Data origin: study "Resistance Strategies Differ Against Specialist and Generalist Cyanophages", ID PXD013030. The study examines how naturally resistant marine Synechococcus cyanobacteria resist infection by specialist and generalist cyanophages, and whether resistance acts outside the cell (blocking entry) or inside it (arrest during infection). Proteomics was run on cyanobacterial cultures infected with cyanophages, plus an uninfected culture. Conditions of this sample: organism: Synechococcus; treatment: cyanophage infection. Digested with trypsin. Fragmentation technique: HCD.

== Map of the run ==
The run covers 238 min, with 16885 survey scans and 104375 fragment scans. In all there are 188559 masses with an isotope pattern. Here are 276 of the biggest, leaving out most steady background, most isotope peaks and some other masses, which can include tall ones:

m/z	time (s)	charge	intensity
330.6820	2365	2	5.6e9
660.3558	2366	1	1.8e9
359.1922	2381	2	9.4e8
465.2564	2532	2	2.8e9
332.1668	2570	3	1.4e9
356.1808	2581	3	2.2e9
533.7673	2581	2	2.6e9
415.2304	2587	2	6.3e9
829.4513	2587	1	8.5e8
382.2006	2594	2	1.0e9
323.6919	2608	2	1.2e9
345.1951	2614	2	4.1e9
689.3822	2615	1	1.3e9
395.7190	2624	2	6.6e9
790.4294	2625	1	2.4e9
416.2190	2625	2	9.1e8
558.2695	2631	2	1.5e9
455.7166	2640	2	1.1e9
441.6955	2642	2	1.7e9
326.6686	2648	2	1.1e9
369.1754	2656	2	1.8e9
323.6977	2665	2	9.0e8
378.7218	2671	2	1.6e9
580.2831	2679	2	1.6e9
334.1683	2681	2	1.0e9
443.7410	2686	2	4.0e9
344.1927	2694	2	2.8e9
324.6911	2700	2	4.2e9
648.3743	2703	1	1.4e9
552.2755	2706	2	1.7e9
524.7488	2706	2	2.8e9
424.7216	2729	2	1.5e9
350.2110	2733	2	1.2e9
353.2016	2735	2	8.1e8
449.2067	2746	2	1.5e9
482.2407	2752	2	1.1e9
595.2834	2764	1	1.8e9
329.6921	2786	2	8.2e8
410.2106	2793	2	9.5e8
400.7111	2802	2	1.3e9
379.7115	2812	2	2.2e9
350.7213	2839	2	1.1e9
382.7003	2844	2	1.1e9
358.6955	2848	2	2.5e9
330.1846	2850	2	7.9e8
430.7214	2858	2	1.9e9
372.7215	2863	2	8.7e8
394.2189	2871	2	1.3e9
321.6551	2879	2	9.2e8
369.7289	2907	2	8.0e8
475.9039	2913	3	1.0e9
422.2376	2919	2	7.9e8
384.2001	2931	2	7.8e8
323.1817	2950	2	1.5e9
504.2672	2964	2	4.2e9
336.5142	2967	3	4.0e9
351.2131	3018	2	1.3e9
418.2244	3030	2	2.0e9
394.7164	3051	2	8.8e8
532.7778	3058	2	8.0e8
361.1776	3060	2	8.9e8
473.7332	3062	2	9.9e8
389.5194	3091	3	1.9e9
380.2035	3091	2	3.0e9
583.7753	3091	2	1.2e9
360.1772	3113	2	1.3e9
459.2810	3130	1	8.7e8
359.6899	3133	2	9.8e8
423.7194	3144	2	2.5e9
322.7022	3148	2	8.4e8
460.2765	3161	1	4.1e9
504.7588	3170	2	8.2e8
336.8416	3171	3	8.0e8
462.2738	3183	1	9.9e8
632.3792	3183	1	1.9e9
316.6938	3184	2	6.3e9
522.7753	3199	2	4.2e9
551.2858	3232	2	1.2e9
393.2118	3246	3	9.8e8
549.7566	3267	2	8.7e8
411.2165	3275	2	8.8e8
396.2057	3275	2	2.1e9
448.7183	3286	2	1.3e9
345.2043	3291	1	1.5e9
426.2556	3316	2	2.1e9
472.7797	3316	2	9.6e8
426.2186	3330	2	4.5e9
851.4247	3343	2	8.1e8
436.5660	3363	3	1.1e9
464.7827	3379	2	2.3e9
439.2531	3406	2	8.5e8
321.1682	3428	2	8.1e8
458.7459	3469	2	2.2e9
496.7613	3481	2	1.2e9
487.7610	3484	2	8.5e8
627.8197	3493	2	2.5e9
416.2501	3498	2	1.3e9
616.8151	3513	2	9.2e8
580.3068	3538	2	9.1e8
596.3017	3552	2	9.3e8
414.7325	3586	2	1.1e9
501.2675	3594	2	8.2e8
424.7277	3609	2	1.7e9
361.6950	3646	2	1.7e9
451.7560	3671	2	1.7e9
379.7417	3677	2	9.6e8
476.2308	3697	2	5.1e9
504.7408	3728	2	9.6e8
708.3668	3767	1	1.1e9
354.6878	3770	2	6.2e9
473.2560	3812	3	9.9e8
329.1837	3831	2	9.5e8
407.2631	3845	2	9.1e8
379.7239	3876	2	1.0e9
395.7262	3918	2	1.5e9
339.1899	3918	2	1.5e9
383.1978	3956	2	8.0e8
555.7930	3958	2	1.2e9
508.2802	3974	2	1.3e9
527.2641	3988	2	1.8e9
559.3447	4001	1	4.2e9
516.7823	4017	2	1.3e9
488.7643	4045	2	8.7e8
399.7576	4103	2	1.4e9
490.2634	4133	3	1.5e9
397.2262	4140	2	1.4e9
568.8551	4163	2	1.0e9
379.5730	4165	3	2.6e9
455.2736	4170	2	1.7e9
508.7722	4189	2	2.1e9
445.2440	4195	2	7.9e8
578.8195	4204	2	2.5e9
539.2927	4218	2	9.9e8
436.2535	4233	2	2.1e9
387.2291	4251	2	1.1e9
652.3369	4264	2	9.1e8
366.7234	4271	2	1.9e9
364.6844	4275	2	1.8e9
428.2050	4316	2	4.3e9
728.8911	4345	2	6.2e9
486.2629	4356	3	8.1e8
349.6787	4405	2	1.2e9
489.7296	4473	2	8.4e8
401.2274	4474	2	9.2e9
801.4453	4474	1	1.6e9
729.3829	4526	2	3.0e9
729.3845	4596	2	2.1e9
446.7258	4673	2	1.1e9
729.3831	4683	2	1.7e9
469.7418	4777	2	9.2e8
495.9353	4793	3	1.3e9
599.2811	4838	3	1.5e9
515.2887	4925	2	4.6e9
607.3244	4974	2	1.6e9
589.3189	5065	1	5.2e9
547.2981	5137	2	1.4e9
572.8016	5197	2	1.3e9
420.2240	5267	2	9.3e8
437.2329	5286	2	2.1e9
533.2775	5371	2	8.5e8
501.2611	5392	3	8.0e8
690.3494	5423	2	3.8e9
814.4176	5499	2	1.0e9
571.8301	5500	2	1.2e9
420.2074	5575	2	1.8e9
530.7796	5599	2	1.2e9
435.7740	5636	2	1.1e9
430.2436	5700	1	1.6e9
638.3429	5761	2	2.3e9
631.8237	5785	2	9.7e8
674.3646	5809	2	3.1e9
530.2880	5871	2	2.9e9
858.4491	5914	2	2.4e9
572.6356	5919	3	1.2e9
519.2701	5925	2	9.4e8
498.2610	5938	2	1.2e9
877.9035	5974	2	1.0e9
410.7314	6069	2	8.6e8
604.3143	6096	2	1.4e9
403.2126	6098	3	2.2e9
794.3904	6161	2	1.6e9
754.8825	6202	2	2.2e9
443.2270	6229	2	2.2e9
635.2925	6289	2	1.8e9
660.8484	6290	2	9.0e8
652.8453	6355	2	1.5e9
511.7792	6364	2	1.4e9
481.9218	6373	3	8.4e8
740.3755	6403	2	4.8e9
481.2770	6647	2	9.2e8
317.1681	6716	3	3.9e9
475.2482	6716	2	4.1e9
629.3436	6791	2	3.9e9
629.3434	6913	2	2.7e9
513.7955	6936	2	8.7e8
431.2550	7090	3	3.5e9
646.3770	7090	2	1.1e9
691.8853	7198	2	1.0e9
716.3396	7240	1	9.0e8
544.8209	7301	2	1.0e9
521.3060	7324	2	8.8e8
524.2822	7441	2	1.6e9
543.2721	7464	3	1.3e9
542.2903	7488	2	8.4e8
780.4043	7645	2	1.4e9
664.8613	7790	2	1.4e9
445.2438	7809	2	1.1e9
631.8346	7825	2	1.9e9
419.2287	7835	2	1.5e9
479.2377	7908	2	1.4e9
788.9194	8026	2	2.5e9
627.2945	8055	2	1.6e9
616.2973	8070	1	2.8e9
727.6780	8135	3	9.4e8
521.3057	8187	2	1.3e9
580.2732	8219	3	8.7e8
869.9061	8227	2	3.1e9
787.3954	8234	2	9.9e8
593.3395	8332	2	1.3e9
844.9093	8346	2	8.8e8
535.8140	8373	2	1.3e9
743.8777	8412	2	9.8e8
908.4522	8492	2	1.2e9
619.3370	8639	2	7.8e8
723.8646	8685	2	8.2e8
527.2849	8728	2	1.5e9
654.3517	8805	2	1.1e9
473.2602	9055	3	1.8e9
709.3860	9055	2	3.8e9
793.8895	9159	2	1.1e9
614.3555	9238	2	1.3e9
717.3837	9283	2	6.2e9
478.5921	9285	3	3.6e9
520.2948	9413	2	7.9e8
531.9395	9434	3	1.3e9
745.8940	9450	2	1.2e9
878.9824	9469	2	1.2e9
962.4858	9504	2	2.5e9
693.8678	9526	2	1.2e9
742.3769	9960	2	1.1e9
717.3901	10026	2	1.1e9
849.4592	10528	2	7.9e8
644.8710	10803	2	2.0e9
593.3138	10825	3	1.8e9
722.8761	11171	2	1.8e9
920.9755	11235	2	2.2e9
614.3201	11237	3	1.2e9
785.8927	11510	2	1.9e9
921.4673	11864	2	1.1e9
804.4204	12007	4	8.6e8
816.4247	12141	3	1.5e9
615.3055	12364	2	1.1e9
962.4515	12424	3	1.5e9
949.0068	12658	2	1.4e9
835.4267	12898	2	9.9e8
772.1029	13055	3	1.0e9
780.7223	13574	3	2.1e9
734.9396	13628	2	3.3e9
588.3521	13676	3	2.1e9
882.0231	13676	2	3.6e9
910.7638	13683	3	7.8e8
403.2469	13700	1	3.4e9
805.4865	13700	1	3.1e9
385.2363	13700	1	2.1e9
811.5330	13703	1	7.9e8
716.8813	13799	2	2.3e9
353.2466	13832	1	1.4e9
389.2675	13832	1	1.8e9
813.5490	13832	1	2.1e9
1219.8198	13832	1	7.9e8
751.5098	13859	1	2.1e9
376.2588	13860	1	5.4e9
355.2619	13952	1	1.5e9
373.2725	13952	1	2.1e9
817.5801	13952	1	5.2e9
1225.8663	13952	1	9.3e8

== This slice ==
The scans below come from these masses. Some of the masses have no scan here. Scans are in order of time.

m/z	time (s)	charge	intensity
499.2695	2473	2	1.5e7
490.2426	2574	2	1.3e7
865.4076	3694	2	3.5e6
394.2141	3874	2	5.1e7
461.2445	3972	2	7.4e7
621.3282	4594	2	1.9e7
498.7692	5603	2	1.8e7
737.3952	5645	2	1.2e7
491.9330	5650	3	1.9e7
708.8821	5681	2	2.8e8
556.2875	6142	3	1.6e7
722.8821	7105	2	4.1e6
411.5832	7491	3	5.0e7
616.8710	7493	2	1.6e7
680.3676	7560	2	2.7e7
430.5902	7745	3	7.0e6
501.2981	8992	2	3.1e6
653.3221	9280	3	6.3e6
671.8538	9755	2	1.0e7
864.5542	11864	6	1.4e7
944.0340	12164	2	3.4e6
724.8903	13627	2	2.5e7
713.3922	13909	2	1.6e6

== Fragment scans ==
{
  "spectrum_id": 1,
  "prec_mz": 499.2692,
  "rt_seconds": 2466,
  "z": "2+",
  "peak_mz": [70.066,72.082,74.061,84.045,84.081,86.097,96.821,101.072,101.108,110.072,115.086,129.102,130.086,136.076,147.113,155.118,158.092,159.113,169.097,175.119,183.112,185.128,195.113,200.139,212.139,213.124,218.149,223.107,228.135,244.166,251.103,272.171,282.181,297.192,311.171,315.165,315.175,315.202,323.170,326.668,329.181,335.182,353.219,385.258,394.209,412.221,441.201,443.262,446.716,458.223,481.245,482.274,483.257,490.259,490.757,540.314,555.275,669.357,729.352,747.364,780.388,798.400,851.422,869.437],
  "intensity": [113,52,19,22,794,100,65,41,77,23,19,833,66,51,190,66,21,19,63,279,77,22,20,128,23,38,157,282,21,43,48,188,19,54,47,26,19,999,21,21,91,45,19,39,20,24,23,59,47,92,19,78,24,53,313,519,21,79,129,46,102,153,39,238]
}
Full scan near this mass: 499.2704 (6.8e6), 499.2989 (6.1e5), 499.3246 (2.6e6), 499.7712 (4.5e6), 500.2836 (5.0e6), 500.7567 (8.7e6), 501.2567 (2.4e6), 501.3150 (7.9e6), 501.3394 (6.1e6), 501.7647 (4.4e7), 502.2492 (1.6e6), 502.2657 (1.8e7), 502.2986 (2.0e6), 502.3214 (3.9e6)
Possible sequences:
1. KAEEPPQAK - 99%
Annotated peaks: y1-H2O 129.102, immonium K-NH3 84.081, y5 540.314, prec-NH3^2+ 490.757, y8 869.437, y1 147.113, y2 218.149, y7 798.400, b2 200.139, immonium P 70.066, b7 780.388, b4 458.223, b3 329.181, y6 669.357, b2-NH3 183.112, a1 101.108, y1-NH3 130.086, y4 443.262, prec-H2O^2+ 490.259, b3-H2O 311.171, y6^2+ 335.182, immonium Q 101.072, b8 851.422, b4-NH3 441.201, immonium E-H2O 84.045, b5 555.275, internal PPQ 323.170, b6^2+ 326.668, internal PPQA 394.209

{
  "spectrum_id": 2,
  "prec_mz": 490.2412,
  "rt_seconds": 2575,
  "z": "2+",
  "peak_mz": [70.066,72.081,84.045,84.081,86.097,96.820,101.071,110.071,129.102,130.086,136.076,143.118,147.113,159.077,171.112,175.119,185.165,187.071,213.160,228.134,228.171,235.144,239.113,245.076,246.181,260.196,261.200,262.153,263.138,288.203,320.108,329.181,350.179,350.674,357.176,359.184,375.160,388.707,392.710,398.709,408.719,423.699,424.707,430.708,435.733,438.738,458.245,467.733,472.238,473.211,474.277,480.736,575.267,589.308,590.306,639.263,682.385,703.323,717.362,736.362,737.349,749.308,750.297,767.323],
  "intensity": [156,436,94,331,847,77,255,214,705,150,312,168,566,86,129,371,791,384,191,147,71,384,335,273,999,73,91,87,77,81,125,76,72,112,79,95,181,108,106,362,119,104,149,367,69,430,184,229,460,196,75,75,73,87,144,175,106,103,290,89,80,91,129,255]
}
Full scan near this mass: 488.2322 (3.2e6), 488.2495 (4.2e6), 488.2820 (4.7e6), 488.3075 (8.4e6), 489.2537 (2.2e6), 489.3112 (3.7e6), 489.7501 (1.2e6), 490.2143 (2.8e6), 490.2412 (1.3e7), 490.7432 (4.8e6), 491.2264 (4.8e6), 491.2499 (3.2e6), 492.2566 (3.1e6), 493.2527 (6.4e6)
Possible sequences:
1. LVQSEM(ox)EK - 90%
Annotated peaks: immonium L/I 86.097, a2 185.165, y1-H2O 129.102, y1 147.113, immonium V 72.081, immonium K-NH3 84.081, y6 767.323, immonium Q 101.071, b2 213.160, prec-CH4SO^2+ 458.245, y6-H2O^2+ 375.160, y5 639.263, y1-NH3 130.086, y6-NH3 750.297, y6-CH4SO 703.323, immonium E-H2O 84.045, y6-H2O 749.308, y5-CH4SO 575.267

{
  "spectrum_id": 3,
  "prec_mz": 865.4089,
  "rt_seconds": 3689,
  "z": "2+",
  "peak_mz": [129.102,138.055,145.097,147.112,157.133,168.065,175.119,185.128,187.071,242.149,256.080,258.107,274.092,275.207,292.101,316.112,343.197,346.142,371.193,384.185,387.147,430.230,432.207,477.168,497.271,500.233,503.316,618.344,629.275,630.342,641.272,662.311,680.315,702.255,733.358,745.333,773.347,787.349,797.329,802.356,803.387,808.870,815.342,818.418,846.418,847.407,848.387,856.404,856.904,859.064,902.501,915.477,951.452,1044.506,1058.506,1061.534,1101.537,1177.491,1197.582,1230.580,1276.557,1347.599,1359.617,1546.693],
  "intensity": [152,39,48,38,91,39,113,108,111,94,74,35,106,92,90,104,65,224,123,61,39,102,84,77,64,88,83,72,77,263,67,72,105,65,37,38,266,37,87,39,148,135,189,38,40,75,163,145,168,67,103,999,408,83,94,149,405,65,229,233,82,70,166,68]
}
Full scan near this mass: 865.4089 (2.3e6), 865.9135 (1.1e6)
Possible sequences:
1. IAGEEYEMRLFEDK - 55%
2. IAGEEEYMRLFEDK - 25%
3. none of these - 20%
Annotated peaks (first sequence): y12^2+ 773.347, y9 1230.580, prec-H2O^2+ M+1 856.904, y10 1359.617, y1-H2O 129.102, prec-H2O^2+ 856.404, y13^2+ 808.870, b4 371.193, b2 185.128, y10^2+ 680.315, internal GEE 316.112, b3 242.149, a2 157.133, b5 500.233, a4 343.197, internal AGEE 387.147, y1 147.112, internal AGE 258.107

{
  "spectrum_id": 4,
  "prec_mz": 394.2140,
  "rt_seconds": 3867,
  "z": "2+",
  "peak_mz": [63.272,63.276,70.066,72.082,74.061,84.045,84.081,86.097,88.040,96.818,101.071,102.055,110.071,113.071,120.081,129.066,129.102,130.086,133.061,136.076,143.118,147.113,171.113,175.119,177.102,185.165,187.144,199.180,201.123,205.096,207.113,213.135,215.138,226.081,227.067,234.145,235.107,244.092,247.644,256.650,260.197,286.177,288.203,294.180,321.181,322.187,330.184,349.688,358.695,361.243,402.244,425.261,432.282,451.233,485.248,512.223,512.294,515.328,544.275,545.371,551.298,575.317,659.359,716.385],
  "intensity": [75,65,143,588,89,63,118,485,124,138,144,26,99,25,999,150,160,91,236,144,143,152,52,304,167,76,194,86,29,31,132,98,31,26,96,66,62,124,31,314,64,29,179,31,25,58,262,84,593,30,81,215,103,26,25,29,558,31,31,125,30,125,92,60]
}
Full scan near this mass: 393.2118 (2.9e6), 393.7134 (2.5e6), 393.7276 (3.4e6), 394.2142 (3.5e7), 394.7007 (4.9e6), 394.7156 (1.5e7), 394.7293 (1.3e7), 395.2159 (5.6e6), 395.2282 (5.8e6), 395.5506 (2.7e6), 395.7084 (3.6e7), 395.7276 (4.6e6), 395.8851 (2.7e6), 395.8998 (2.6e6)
Possible sequences:
1. AGFSHLR - 99%
Annotated peaks: immonium F 120.081, y6^2+ 358.695, y4 512.294, immonium L/I 86.097, y4^2+ 256.650, y1 175.119, y5^2+ 330.184, y3 425.261, y2 288.203, internal GF-CO 177.102, b2 129.066, a2 101.071, internal FS-CO 207.113, immonium H 110.071, y5 659.359, y6-H2O^2+ 349.688, internal FS 235.107, y6 716.385, internal GF 205.096, y4-H2O^2+ 247.644, internal FSHL 485.248, y5-H2O^2+ 321.181

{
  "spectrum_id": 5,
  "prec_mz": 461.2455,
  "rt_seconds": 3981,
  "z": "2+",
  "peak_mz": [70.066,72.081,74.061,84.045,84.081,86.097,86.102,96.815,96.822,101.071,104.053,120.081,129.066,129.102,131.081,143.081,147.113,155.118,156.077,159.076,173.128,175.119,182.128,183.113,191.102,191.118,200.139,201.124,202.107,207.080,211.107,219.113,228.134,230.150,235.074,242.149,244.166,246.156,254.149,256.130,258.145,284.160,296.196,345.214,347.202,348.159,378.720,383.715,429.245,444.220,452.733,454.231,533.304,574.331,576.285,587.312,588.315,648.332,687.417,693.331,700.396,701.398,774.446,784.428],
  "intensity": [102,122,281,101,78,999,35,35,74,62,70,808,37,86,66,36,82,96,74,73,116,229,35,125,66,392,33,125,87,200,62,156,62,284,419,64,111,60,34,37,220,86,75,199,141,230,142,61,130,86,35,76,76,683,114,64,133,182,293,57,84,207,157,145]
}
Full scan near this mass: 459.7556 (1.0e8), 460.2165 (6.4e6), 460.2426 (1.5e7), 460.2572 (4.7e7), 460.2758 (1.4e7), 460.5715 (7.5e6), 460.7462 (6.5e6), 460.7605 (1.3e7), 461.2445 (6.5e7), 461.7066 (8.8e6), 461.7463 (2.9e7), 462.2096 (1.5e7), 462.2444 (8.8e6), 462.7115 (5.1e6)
Possible sequences:
1. M(ox)SLLNTAR - 99%
Annotated peaks: immonium L/I 86.097, y5 574.331, b2 235.074, y6 687.417, immonium T 74.061, b3 348.159, y1 175.119, a2 207.080, y7 774.446, y7-H2O^2+ 378.720, y3 347.202, prec-CH4SO^2+ 429.245, y4-NH3 444.220, b3-CH4SO 284.160, immonium M 104.053, y2 246.156, prec-NH3^2+ 452.733

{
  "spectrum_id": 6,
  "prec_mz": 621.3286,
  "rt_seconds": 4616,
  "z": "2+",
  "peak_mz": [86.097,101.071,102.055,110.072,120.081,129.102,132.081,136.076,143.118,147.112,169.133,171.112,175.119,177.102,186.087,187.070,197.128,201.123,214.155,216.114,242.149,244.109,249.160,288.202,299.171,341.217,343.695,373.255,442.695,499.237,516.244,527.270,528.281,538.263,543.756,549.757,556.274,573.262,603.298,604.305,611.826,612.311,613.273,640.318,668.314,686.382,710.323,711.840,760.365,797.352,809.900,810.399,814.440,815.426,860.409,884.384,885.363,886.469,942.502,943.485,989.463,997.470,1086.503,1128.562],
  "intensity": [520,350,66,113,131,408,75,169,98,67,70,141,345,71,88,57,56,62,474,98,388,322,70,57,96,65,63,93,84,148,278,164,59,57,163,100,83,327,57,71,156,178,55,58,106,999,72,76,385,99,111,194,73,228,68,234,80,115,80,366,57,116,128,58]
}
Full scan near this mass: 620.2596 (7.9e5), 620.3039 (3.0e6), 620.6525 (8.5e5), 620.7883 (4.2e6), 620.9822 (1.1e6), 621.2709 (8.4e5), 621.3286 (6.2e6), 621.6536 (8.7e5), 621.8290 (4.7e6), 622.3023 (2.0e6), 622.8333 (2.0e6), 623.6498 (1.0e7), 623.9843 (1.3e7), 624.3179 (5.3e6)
Possible sequences:
1. LGQGAQ(deam)PTDVVR - 99%
Annotated peaks: y6 686.382, immonium L/I 86.097, y9 943.485, immonium Q 101.071, y1 175.119, y7 815.426, y10-H2O^2+ 527.270, b2 171.112, y8 886.469, a2 143.118, b3 299.171, y3 373.255, b6 556.274, y6^2+ 343.695, a6 528.281, y11 1128.562, b6-H2O 538.263

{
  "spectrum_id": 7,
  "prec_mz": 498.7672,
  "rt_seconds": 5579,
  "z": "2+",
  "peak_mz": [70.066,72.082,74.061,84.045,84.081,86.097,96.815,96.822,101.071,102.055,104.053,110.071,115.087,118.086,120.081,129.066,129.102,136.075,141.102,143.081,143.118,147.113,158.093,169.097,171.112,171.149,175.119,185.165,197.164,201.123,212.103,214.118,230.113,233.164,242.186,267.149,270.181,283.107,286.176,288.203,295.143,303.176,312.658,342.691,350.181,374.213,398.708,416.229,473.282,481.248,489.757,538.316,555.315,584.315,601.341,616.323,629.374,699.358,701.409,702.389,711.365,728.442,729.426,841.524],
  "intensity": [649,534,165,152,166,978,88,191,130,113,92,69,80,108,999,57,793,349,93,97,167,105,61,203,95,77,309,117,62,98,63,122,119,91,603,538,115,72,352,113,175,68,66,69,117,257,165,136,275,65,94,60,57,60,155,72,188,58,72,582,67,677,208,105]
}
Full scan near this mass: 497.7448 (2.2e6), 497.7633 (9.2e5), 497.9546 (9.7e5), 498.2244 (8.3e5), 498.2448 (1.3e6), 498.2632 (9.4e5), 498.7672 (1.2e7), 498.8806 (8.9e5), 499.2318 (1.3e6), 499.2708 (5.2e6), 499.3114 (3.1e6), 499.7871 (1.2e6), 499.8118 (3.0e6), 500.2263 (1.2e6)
Possible sequences:
1. FFTQVAAGR - 99%
Annotated peaks: immonium F 120.081, y7 702.389, a2 267.149, immonium V 72.082, y1 175.119, y5 473.282, y4 374.213, b2 295.143, immonium T 74.061, y6 601.341, immonium Q-NH3 84.045, y8-H2O^2+ 416.229, immonium Q 101.071, prec-H2O^2+ 489.757, y7-H2O^2+ 342.691, y3 303.176, y1-NH3 158.093, y6-NH3 584.315

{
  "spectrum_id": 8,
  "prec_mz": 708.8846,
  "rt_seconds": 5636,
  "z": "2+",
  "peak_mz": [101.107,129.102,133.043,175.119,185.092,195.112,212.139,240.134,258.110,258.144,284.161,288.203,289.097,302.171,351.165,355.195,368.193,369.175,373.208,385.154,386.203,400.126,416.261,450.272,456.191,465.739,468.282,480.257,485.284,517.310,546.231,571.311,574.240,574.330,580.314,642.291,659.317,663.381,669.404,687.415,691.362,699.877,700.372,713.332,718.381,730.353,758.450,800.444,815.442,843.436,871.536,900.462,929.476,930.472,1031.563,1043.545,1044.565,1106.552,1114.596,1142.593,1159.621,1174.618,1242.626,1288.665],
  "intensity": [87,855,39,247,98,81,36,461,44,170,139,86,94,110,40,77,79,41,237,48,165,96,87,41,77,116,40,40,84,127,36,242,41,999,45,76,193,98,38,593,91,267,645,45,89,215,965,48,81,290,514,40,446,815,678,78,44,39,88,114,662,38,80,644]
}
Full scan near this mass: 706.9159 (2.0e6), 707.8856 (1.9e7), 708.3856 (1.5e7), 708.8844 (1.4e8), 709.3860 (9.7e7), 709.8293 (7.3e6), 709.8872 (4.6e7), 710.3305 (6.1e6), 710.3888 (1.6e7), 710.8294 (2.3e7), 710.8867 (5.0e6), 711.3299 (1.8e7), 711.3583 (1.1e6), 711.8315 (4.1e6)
Possible sequences:
1. KEQC(cam)LALGTQLR - 99%
Annotated peaks: y5 574.330, y7 758.450, y9 1031.563, y10 1159.621, prec-NH3^2+ 700.372, y11 1288.665, y6 687.415, y8 871.536, b2-H2O 240.134, b7 843.436, prec-H2O^2+ 699.877, y1 175.119, y10-H2O^2+ 571.311, b6 730.353, b5 659.317, b2 258.144, b3 386.203, y4 517.310, y10-NH3 1142.593, internal QC(cam) 289.097, a1 101.107, y3 416.261, y2 288.203, a7 815.442, b3-H2O 368.193, b5-NH3 642.291, b6-NH3 713.332, y10^2+ 580.314, internal EQ 258.110, b3-NH3 369.175, b8 900.462, immonium C(cam) 133.043, y6-H2O 669.404, b4 546.231

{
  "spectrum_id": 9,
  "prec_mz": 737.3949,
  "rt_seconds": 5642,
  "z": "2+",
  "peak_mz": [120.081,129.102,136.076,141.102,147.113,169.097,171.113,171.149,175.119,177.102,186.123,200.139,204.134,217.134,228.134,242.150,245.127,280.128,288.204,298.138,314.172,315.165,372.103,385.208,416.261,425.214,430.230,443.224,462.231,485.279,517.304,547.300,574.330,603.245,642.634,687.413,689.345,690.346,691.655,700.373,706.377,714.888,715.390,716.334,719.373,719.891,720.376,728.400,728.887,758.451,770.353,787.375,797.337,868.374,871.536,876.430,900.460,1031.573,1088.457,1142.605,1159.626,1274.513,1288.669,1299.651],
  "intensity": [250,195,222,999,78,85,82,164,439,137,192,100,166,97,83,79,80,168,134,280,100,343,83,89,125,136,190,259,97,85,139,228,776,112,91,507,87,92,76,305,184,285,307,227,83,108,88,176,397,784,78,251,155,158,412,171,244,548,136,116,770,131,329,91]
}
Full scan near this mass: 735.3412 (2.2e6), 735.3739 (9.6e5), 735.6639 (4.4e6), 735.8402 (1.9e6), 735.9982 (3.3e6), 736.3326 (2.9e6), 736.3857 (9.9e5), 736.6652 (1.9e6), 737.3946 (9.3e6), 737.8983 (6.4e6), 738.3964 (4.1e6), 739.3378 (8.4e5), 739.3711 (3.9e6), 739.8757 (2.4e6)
Against scan 8, the neutral mass is about 57.02 Da heavier. The peaks in common include that scan's y4, y5, y6, y7, y8, y9, y10 and y11. Moved by the same mass: that scan's b2 to 315.165, b3 to 443.224, b5 to 716.334, b6 to 787.375, b7 to 900.460.
Possible sequences:
1. (cam)-KEQC(cam)LALGTQLR - 85%
2. K(cam)EQC(cam)LALGTQLR - 5%
Annotated peaks (first sequence): y7 758.451, y5 574.330, y10 1159.626, y9 1031.573, y6 687.413, y1 175.119, y8 871.536, prec-NH3^2+ 728.887, b2 315.165, y11 1288.669, b2-NH3 298.138, b3 443.224, b6 787.375, b7 900.460, b5 716.334, b1 186.123, y4 517.304, b3-H2O 425.214, y2 288.204, y3 416.261, y10-NH3 1142.605, internal LG 171.113, internal QL 242.150, b6-NH3 770.353

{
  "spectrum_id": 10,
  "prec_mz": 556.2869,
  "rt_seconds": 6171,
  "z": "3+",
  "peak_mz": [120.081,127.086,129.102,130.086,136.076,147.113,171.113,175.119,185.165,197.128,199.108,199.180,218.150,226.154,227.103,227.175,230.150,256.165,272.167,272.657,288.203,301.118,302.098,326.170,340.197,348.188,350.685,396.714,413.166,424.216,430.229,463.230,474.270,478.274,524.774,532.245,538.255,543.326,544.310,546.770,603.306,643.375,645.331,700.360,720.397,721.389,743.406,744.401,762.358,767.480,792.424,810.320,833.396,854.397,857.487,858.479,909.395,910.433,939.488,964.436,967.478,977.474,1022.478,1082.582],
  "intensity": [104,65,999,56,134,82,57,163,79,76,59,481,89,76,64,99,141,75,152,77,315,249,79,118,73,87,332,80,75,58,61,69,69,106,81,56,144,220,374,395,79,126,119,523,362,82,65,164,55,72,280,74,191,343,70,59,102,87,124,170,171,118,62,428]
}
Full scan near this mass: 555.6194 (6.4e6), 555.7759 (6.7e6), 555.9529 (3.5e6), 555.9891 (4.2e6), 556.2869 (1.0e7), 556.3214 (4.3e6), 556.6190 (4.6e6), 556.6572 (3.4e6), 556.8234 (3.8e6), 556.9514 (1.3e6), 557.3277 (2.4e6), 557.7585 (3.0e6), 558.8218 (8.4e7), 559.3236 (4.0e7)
Possible sequences:
1. LERGDEPGLPEADIR - 90%
Annotated peaks: y6 700.360, b8 854.397, y6^2+ 350.685, y2 288.203, b9 967.478, y1 175.119, a9 939.488, y5 603.306, y4 474.270

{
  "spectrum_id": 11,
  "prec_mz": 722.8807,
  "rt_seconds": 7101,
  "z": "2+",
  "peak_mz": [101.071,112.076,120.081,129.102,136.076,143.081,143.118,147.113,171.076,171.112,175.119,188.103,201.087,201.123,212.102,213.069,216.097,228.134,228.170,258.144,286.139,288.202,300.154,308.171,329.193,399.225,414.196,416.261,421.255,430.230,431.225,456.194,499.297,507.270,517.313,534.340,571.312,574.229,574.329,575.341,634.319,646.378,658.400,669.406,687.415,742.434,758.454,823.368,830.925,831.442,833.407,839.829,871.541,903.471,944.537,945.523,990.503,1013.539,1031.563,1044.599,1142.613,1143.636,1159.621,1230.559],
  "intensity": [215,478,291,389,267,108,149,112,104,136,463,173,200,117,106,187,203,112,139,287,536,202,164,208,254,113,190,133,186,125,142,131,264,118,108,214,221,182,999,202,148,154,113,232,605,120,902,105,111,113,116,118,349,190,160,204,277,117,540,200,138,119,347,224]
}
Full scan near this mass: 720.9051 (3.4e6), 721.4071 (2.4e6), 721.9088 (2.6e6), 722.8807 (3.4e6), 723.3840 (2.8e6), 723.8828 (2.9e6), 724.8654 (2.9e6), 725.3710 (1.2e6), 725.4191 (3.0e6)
Compared with scan 8, the neutral mass is about 27.99 Da heavier. Recurring here: scan 8's y3, y4, y5, y6, y7, y8, y9 and y10. Moved by the same mass: scan 8's b2 to 286.139, b3 to 414.196, b4 to 574.229.
Possible sequences:
1. K(fo)EQC(cam)LALGTQLR - 85%
2. none of these - 15%
Annotated peaks: y5 574.329, y7 758.454, y6 687.415, y9 1031.563, b2 286.139, y1 175.119, a1 129.102, y8 871.541, y10 1159.621, a2 258.144, y4-H2O 499.297, y6-H2O 669.406, y10-H2O^2+ 571.312, immonium Q 101.071, y2 288.202, b3 414.196, b4 574.229, internal LG-CO 143.118, y10-NH3 1142.613, internal LG 171.112, y3 416.261, y4 517.313

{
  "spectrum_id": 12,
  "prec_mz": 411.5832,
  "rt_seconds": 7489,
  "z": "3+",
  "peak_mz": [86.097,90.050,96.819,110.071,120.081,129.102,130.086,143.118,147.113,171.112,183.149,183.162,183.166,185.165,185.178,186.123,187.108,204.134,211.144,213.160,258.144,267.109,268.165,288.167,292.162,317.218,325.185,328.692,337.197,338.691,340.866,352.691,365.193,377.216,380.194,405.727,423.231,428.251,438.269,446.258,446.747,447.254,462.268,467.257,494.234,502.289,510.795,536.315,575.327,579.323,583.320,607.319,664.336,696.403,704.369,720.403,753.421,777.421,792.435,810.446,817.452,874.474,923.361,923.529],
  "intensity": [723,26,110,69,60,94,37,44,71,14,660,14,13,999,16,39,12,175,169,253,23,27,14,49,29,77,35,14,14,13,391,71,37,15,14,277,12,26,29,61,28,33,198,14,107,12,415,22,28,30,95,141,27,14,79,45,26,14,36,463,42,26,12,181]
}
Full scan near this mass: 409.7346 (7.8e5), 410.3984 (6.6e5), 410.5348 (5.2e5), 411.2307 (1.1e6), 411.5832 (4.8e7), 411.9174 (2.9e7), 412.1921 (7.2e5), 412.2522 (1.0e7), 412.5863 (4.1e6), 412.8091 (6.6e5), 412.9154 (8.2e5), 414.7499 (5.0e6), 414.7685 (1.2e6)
Possible sequences:
1. VIPLGGLHEIGK - 99%
Annotated peaks: a2 185.165, immonium L/I 86.097, internal IP-CO 183.149, y8 810.446, y10^2+ 510.795, y10^3+ 340.866, y8^2+ 405.727, b2 213.160, y9^2+ 462.268, y9 923.529, y2 204.134, internal IP 211.144, y5 583.320, y1-H2O 129.102, y3 317.218, y1 147.113, immonium H 110.071, y4 446.258, internal LG-CO 143.118, y2-H2O 186.123, internal GGLH 365.193, y1-NH3 130.086, y8-H2O 792.435, internal PLGG 325.185, internal PLGGL 438.269, y5^2+ 292.162, internal PLGGLH 575.327, internal HE 267.109, y4-H2O 428.251, y7 753.421, y7^2+ 377.216, internal PLG 268.165, internal LHE 380.194, internal LG 171.112, y6 696.403, y2-NH3 187.108

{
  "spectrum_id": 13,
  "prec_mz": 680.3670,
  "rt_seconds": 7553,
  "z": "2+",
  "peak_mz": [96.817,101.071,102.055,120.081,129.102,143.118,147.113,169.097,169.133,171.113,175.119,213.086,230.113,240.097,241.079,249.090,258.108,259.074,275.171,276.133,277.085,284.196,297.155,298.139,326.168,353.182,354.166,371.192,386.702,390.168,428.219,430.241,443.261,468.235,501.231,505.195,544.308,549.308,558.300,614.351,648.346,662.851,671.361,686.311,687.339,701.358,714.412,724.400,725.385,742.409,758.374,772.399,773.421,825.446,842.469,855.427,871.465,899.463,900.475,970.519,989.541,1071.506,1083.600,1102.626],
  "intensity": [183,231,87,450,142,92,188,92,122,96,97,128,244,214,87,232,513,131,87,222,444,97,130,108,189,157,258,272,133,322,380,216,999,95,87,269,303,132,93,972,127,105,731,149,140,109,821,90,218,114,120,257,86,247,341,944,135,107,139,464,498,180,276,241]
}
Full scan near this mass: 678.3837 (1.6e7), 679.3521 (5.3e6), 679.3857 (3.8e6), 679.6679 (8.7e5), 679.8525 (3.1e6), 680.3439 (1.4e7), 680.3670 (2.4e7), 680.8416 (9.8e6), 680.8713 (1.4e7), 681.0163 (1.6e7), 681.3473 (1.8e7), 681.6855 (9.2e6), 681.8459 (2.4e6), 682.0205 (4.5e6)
Possible sequences:
1. QEIFQGLTPAQK - 99%
Annotated peaks: y4 443.261, y7 714.412, prec-H2O^2+ 671.361, b2 258.108, y9 989.541, immonium F 120.081, y8 842.469, y5 544.308, b3 371.192, b3-NH3 354.166, y8-NH3 825.446, a2 230.113, y10 1102.626, a1 101.071, b2-H2O 240.097, y1 147.113, b3-H2O 353.182, b6-NH3 686.311, y1-H2O 129.102, internal PAQ 297.155, b8-H2O 899.463, internal GL 171.113, internal GL-CO 143.118, internal PA 169.097, b2-NH3 241.079, b4-NH3 501.231, y2 275.171, immonium E 102.055
Probably mixed in: QFQPTVAVVSEPAEQPASR (3+, m/z 681.01): y1 175.119, b2 276.133, y4 430.241, y5 558.300, y6 687.339, b6 701.358, y7 758.374, b7 772.399, y8 855.427, b8 871.465, y10 1071.506

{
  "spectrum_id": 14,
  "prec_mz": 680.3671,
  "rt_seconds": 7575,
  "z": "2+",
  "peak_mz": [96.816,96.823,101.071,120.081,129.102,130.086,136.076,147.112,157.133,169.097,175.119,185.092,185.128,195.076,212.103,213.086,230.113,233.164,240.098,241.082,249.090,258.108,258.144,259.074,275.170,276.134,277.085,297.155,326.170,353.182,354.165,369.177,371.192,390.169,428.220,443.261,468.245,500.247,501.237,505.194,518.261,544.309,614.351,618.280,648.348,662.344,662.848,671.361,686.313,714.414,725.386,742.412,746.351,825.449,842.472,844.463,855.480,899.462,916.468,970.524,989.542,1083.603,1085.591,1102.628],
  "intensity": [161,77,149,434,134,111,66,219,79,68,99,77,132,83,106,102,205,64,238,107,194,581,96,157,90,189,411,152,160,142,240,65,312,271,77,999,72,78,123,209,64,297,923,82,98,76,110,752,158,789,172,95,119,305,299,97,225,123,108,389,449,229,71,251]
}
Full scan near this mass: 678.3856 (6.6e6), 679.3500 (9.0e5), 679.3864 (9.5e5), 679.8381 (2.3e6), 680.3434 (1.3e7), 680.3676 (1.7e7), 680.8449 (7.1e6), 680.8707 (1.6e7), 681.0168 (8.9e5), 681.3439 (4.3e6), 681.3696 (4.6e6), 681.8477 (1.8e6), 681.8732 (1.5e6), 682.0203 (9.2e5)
Same precursor as scan 13 and at about the same time. Shared peaks include that scan's y1, y2, y4, y5, y7, y8, y9 and y10.
Possible sequences:
1. QEIFQGLTPAQK - 99%
Annotated peaks: y4 443.261, y7 714.414, prec-H2O^2+ 671.361, b2 258.108, y9 989.542, immonium F 120.081, b3 371.192, y8-NH3 825.449, y8 842.472, y5 544.309, y10 1102.628, b3-NH3 354.165, b2-H2O 240.098, y1 147.112, a2 230.113, internal FQ 276.134, b6-NH3 686.313, internal PAQ 297.155, a1 101.071, b3-H2O 353.182, y1-H2O 129.102, b4-NH3 501.237, b8-H2O 899.462, y1-NH3 130.086, b2-NH3 241.082, y2-NH3 258.144, y2 275.170, b4-H2O 500.247, y10-NH3 1085.591, internal PA 169.097, b4 518.261
Probably mixed in: M(ox)ELDLQPGDVVK (2+, m/z 680.34): b2 277.085, b3 390.169, b4 505.194, y6 614.351, b5 618.280, y7 742.412, y9 970.524, y10 1083.603

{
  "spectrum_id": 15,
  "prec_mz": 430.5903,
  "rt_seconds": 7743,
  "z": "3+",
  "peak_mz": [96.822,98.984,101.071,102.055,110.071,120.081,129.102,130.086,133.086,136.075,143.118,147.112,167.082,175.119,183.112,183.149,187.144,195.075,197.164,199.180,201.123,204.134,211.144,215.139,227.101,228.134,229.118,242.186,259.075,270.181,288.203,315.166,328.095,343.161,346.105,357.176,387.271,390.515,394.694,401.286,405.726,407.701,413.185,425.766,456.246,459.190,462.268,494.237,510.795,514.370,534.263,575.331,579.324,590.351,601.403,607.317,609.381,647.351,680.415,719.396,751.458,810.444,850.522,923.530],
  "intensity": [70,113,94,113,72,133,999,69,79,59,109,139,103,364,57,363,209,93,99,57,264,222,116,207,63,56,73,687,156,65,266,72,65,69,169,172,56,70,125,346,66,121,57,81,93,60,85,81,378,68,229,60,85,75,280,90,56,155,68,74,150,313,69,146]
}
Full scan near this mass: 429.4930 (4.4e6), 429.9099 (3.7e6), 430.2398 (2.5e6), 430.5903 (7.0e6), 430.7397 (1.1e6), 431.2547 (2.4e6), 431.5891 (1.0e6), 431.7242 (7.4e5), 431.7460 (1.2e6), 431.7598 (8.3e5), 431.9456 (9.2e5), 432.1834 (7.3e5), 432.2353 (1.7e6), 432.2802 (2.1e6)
Possible sequences:
1. (cam)-VIPLGGLHEIGK - 35%
2. none of these - 65%
Annotated peaks: a1 129.102, a2 242.186, y10^2+ 510.795, y8 810.444, y2 204.134, y9 923.530, y1 147.112, immonium E 102.055, y9^2+ 462.268, immonium H 110.071, y1-NH3 130.086, y8^2+ 405.726, b2 270.181, internal PLGGLH 575.331, internal LGG 228.134

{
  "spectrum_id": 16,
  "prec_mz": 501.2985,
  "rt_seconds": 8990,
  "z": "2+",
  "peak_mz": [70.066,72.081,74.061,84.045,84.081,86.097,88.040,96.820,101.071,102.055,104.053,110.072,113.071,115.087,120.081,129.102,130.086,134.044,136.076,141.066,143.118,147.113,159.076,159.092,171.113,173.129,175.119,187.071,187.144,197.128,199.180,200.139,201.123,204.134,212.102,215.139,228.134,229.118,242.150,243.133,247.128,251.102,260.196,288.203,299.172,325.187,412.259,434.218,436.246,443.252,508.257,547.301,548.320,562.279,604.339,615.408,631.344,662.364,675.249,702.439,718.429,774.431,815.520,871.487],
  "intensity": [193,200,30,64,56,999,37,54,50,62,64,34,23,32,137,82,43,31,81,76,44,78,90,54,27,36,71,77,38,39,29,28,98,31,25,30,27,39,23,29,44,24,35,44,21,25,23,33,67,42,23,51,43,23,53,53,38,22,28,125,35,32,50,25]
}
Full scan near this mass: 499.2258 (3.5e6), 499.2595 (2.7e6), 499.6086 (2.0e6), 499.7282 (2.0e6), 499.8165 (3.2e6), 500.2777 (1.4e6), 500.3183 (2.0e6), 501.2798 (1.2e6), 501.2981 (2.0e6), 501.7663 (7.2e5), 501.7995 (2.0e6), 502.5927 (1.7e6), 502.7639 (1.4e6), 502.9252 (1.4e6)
Possible sequences:
1. ADLSLELIK - 98%
Annotated peaks: immonium L/I 86.097, y6 702.439, a2 159.076, y1-H2O 129.102, y1 147.113, b2 187.071, immonium E-H2O 84.045, immonium E 102.055, immonium K-NH3 84.081, y5 615.408, y7 815.520, y1-NH3 130.086, internal LSLE 443.252, immonium D 88.040, y2 260.196

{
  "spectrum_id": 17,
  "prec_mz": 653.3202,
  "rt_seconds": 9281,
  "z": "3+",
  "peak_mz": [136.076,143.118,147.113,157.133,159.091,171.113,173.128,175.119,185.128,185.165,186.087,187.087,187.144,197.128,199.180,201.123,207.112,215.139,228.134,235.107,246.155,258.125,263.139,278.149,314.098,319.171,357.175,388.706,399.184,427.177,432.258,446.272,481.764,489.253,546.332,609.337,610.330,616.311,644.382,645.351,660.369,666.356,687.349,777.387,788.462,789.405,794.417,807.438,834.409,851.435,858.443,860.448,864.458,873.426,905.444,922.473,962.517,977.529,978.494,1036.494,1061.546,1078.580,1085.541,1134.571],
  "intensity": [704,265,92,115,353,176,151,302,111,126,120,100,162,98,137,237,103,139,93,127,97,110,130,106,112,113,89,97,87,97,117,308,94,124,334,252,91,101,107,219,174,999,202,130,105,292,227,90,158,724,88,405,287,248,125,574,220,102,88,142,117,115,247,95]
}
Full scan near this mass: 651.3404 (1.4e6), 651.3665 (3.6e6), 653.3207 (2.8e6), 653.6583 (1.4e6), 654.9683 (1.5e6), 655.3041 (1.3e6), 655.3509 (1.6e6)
Possible sequences:
1. MKDLQAWYAGQGYSLAR - 90%
Annotated peaks: y6 666.356, y8 851.435, immonium Y 136.076, y9 922.473, immonium W 159.091, y4 446.272, y1 175.119, y5 609.337, b7 873.426, y10 1085.541, internal SL 201.123, y7 794.417, b6 687.349, y8-NH3 834.409, internal SL-CO 173.128, b8 1036.494, y7-NH3 777.387, internal YA 235.107, y9-NH3 905.444, internal GQ 186.087, internal LA-CO 157.133, internal LA 185.128, internal AW 258.125, internal YA-CO 207.112, b5 616.311, y7-H2O^2+ 388.706, y2 246.155, internal DLQ 357.175

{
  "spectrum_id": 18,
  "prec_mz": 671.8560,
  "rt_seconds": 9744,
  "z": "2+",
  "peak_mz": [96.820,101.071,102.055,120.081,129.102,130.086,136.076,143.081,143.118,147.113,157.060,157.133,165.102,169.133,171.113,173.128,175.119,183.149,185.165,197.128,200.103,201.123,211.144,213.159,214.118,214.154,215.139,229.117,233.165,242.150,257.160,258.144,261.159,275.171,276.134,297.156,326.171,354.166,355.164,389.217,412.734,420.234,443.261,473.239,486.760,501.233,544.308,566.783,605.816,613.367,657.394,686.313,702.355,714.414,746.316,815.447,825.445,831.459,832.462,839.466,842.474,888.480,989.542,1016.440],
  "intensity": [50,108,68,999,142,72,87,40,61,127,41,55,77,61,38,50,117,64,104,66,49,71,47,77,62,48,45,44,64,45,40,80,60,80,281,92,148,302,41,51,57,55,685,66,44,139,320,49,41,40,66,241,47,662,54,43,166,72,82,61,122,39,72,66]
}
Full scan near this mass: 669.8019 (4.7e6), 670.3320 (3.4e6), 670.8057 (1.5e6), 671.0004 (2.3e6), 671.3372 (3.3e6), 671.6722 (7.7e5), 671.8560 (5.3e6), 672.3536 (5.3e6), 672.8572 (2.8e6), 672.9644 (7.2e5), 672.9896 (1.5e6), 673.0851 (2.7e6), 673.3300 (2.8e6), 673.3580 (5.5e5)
Against scan 13, the neutral mass is about 17.02 Da lighter. The peaks in common include that scan's y1, y2, y4, y5, y7, y8 and y9. Moved by the same mass: that scan's b3 to 354.166.
Possible sequences:
1. (pyro)-QEIFQGLTPAQK - 99%
Annotated peaks: immonium F 120.081, y4 443.261, y7 714.414, y5 544.308, b3 354.166, internal FQ 276.134, b6 686.313, y8-NH3 825.445, a3 326.171, y1-H2O 129.102, b4 501.233, y1 147.113, y8 842.474, immonium Q 101.071, internal PAQ 297.156, y2-NH3 258.144, y2 275.171, y9 989.542, y1-NH3 130.086, immonium E 102.055, internal LT-H2O 197.128, a4 473.239, y6 657.394, internal IF-CO 233.165, internal GL-CO 143.118, internal IF 261.159, y8-H2O^2+ 412.734, internal IFQ 389.217, internal AQ 200.103, internal LT 215.139, y9-NH3^2+ 486.760, y2-H2O 257.160, internal GL 171.113

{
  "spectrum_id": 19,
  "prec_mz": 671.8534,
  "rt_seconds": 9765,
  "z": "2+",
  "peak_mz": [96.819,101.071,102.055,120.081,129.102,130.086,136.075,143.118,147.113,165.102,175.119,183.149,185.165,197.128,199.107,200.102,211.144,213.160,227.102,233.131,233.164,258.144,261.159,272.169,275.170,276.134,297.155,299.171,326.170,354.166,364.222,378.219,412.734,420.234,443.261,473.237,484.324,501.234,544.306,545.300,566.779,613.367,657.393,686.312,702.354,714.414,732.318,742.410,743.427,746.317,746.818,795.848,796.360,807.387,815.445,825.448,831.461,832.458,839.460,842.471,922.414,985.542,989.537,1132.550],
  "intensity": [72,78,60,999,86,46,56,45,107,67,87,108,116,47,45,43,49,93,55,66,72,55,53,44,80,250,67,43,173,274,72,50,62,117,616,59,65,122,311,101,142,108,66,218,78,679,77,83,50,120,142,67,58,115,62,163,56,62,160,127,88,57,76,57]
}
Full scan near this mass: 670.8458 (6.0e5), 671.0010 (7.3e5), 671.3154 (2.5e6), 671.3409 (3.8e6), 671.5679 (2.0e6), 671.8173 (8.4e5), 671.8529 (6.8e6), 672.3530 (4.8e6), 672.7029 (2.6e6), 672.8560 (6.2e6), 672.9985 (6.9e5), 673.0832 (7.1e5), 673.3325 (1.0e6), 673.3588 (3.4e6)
The same precursor as scan 18 and at about the same time. Recurring here: that scan's y1, y2, y4, y5, y6, y7, y8 and y9.
Possible sequences:
1. (pyro)-QEIFQGLTPAQK - 99%
Annotated peaks: immonium F 120.081, y7 714.414, y4 443.261, y5 544.306, b3 354.166, internal FQ 276.134, b6 686.312, a3 326.170, y8-NH3 825.448, y8 842.471, b4 501.234, y1 147.113, y1-H2O 129.102, y2 275.170, immonium Q 101.071, y9 989.537, internal IF-CO 233.164, internal PAQ 297.155, y6 657.393, y8-H2O^2+ 412.734, immonium E 102.055, a4 473.237, y2-NH3 258.144, internal IF 261.159, y1-NH3 130.086, internal TP 199.107, internal QGL 299.171, internal AQ 200.102

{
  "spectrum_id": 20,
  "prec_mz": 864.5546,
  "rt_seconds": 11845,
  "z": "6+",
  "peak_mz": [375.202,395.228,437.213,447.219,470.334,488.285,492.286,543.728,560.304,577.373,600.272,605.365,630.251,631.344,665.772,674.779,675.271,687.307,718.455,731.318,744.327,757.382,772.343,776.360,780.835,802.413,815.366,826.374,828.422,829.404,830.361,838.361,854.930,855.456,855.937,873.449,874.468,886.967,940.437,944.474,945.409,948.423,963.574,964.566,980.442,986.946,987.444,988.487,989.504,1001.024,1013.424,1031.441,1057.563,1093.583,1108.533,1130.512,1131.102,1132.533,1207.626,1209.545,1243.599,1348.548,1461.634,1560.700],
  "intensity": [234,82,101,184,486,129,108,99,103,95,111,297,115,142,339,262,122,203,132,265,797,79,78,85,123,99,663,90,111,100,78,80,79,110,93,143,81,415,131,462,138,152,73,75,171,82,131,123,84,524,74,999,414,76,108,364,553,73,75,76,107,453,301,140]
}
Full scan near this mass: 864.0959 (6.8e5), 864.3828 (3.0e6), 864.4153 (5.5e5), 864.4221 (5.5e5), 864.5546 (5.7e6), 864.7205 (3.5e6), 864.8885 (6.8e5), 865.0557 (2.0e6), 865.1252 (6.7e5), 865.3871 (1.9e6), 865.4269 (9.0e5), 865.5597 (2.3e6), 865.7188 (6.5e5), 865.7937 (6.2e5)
Possible sequences: unidentified

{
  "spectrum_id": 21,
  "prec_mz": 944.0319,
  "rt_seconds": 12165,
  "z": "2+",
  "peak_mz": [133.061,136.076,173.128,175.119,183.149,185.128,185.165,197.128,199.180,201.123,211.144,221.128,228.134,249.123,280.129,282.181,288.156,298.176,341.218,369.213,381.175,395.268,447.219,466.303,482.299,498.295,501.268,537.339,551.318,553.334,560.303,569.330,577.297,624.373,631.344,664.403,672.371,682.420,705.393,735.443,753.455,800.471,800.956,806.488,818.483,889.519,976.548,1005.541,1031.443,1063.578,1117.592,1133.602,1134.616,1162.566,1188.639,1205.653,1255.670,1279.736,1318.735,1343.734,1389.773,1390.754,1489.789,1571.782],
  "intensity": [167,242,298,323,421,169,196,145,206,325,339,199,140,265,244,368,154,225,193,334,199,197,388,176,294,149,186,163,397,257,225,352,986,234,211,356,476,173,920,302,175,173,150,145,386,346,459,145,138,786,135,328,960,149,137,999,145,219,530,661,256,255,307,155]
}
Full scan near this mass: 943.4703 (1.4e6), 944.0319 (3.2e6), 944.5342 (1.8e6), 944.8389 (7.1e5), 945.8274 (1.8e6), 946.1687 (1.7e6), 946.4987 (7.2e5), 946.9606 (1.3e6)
Possible sequences:
1. TVSPLALAASSAIKPVTFN - 99%
Annotated peaks: y12 1205.653, y5 577.297, y11 1134.616, y6 705.393, y10 1063.578, y13 1318.735, y9 976.548, internal PL-CO 183.149, b6-H2O 551.318, y7 818.483, internal PLA 282.181, b7-H2O 664.403, b6 569.330, y8 889.519, internal PL 211.144, internal SPLA 369.213, b2 201.123, b8-H2O 735.443, a2 173.128, internal TF 249.123, y14 1389.773, y2 280.129, internal SPL 298.176, internal TF-CO 221.128, y3 381.175, internal PLAL 395.268, internal PLALA 466.303, b8 753.455, b7 682.420, internal LA 185.128, y1 133.061, internal PLALAA 537.339, b3 288.156, b5 498.295, internal PV 197.128, y11-NH3 1117.592

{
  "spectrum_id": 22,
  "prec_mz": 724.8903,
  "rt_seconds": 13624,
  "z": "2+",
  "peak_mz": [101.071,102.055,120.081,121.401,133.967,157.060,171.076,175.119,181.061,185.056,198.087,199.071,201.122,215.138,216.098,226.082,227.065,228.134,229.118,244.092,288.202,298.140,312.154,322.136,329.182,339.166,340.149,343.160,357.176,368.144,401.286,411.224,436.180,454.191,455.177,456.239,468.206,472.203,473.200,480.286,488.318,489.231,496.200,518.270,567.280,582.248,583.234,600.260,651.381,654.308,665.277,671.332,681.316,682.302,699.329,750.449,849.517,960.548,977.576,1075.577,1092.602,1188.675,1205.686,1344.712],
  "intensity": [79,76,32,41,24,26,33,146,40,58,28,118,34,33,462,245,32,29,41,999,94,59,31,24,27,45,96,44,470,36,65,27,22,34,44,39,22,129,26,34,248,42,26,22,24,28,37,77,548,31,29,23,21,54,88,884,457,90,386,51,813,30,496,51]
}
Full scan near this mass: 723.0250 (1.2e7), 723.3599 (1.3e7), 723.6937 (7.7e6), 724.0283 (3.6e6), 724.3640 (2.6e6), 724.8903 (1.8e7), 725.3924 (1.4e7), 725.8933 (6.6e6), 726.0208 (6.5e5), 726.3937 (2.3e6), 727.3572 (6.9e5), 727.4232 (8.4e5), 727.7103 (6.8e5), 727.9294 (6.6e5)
Possible sequences:
1. NELDQVVYSLLR - 99%
Annotated peaks: b2 244.092, y6 750.449, y9 1092.602, y5 651.381, y10 1205.686, b3 357.176, a2 216.098, y7 849.517, y8 977.576, y4 488.318, b2-H2O 226.082, y1 175.119, b4 472.203, b3-NH3 340.149, y2 288.202, y8-NH3 960.548, b6 699.329, immonium Q 101.071, b5 600.260, immonium E 102.055, y3 401.286, b6-NH3 682.302, y9-NH3 1075.577, b3-H2O 339.166, b4-NH3 455.177, internal DQV 343.160, internal LD 229.118, b5-NH3 583.234, b4-H2O 454.191, internal SL 201.122, y8-H2O^2+ 480.286, b2-NH3 227.065, internal QV 228.134, b5-H2O 582.248, a3 329.182, a6 671.332, b6-H2O 681.316

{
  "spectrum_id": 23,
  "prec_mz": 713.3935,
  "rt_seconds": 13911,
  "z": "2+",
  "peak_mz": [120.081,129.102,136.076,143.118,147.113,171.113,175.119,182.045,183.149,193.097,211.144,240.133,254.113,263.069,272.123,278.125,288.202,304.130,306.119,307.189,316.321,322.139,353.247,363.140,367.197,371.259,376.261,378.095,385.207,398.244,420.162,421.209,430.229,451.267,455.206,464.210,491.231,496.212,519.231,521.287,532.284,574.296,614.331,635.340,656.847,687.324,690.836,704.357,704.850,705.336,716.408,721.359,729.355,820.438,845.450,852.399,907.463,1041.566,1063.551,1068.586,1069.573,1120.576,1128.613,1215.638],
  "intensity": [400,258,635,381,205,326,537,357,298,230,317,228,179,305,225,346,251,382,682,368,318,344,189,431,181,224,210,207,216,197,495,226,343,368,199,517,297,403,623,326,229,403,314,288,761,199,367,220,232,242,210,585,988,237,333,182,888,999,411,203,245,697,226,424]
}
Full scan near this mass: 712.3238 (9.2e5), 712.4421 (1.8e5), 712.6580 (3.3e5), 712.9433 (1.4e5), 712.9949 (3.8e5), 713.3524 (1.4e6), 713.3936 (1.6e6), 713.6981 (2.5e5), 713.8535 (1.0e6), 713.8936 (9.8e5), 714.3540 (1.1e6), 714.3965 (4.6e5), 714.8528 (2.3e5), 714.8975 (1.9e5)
Possible sequences:
1. LPSSPVEAIQTQR - 90%
Annotated peaks: y9 1041.566, y12^2+ 656.847, y1 175.119, y11 1215.638, y7 845.450, y9^2+ 521.287, b2 211.144, a2 183.149, y4 532.284, internal PSS 272.123, b4 385.207, y6 716.408, b4-H2O 367.197, internal PSS-H2O 254.113

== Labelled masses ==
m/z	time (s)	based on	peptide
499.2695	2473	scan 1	KAEEPPQAK
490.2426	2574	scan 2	LVQSEM(ox)EK
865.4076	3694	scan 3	IAGEEYEMRLFEDK (uncertain)
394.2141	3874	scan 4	AGFSHLR
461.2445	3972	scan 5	M(ox)SLLNTAR
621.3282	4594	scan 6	LGQGAQ(deam)PTDVVR
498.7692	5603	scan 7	FFTQVAAGR
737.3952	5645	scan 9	(cam)-KEQC(cam)LALGTQLR (site uncertain)
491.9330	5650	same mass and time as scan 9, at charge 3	(cam)-KEQC(cam)LALGTQLR (site uncertain)
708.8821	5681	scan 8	KEQC(cam)LALGTQLR
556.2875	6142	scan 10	LERGDEPGLPEADIR
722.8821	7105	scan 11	K(fo)EQC(cam)LALGTQLR
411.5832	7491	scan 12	VIPLGGLHEIGK
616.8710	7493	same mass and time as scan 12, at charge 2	VIPLGGLHEIGK
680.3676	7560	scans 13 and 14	QEIFQGLTPAQK
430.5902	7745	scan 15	(cam)-VIPLGGLHEIGK (only a guess)
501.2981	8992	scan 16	ADLSLELIK
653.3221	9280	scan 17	MKDLQAWYAGQGYSLAR
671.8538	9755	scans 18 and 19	(pyro)-QEIFQGLTPAQK
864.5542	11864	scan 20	unassigned
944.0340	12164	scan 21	TVSPLALAASSAIKPVTFN
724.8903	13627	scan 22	NELDQVVYSLLR
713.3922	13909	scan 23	LPSSPVEAIQTQR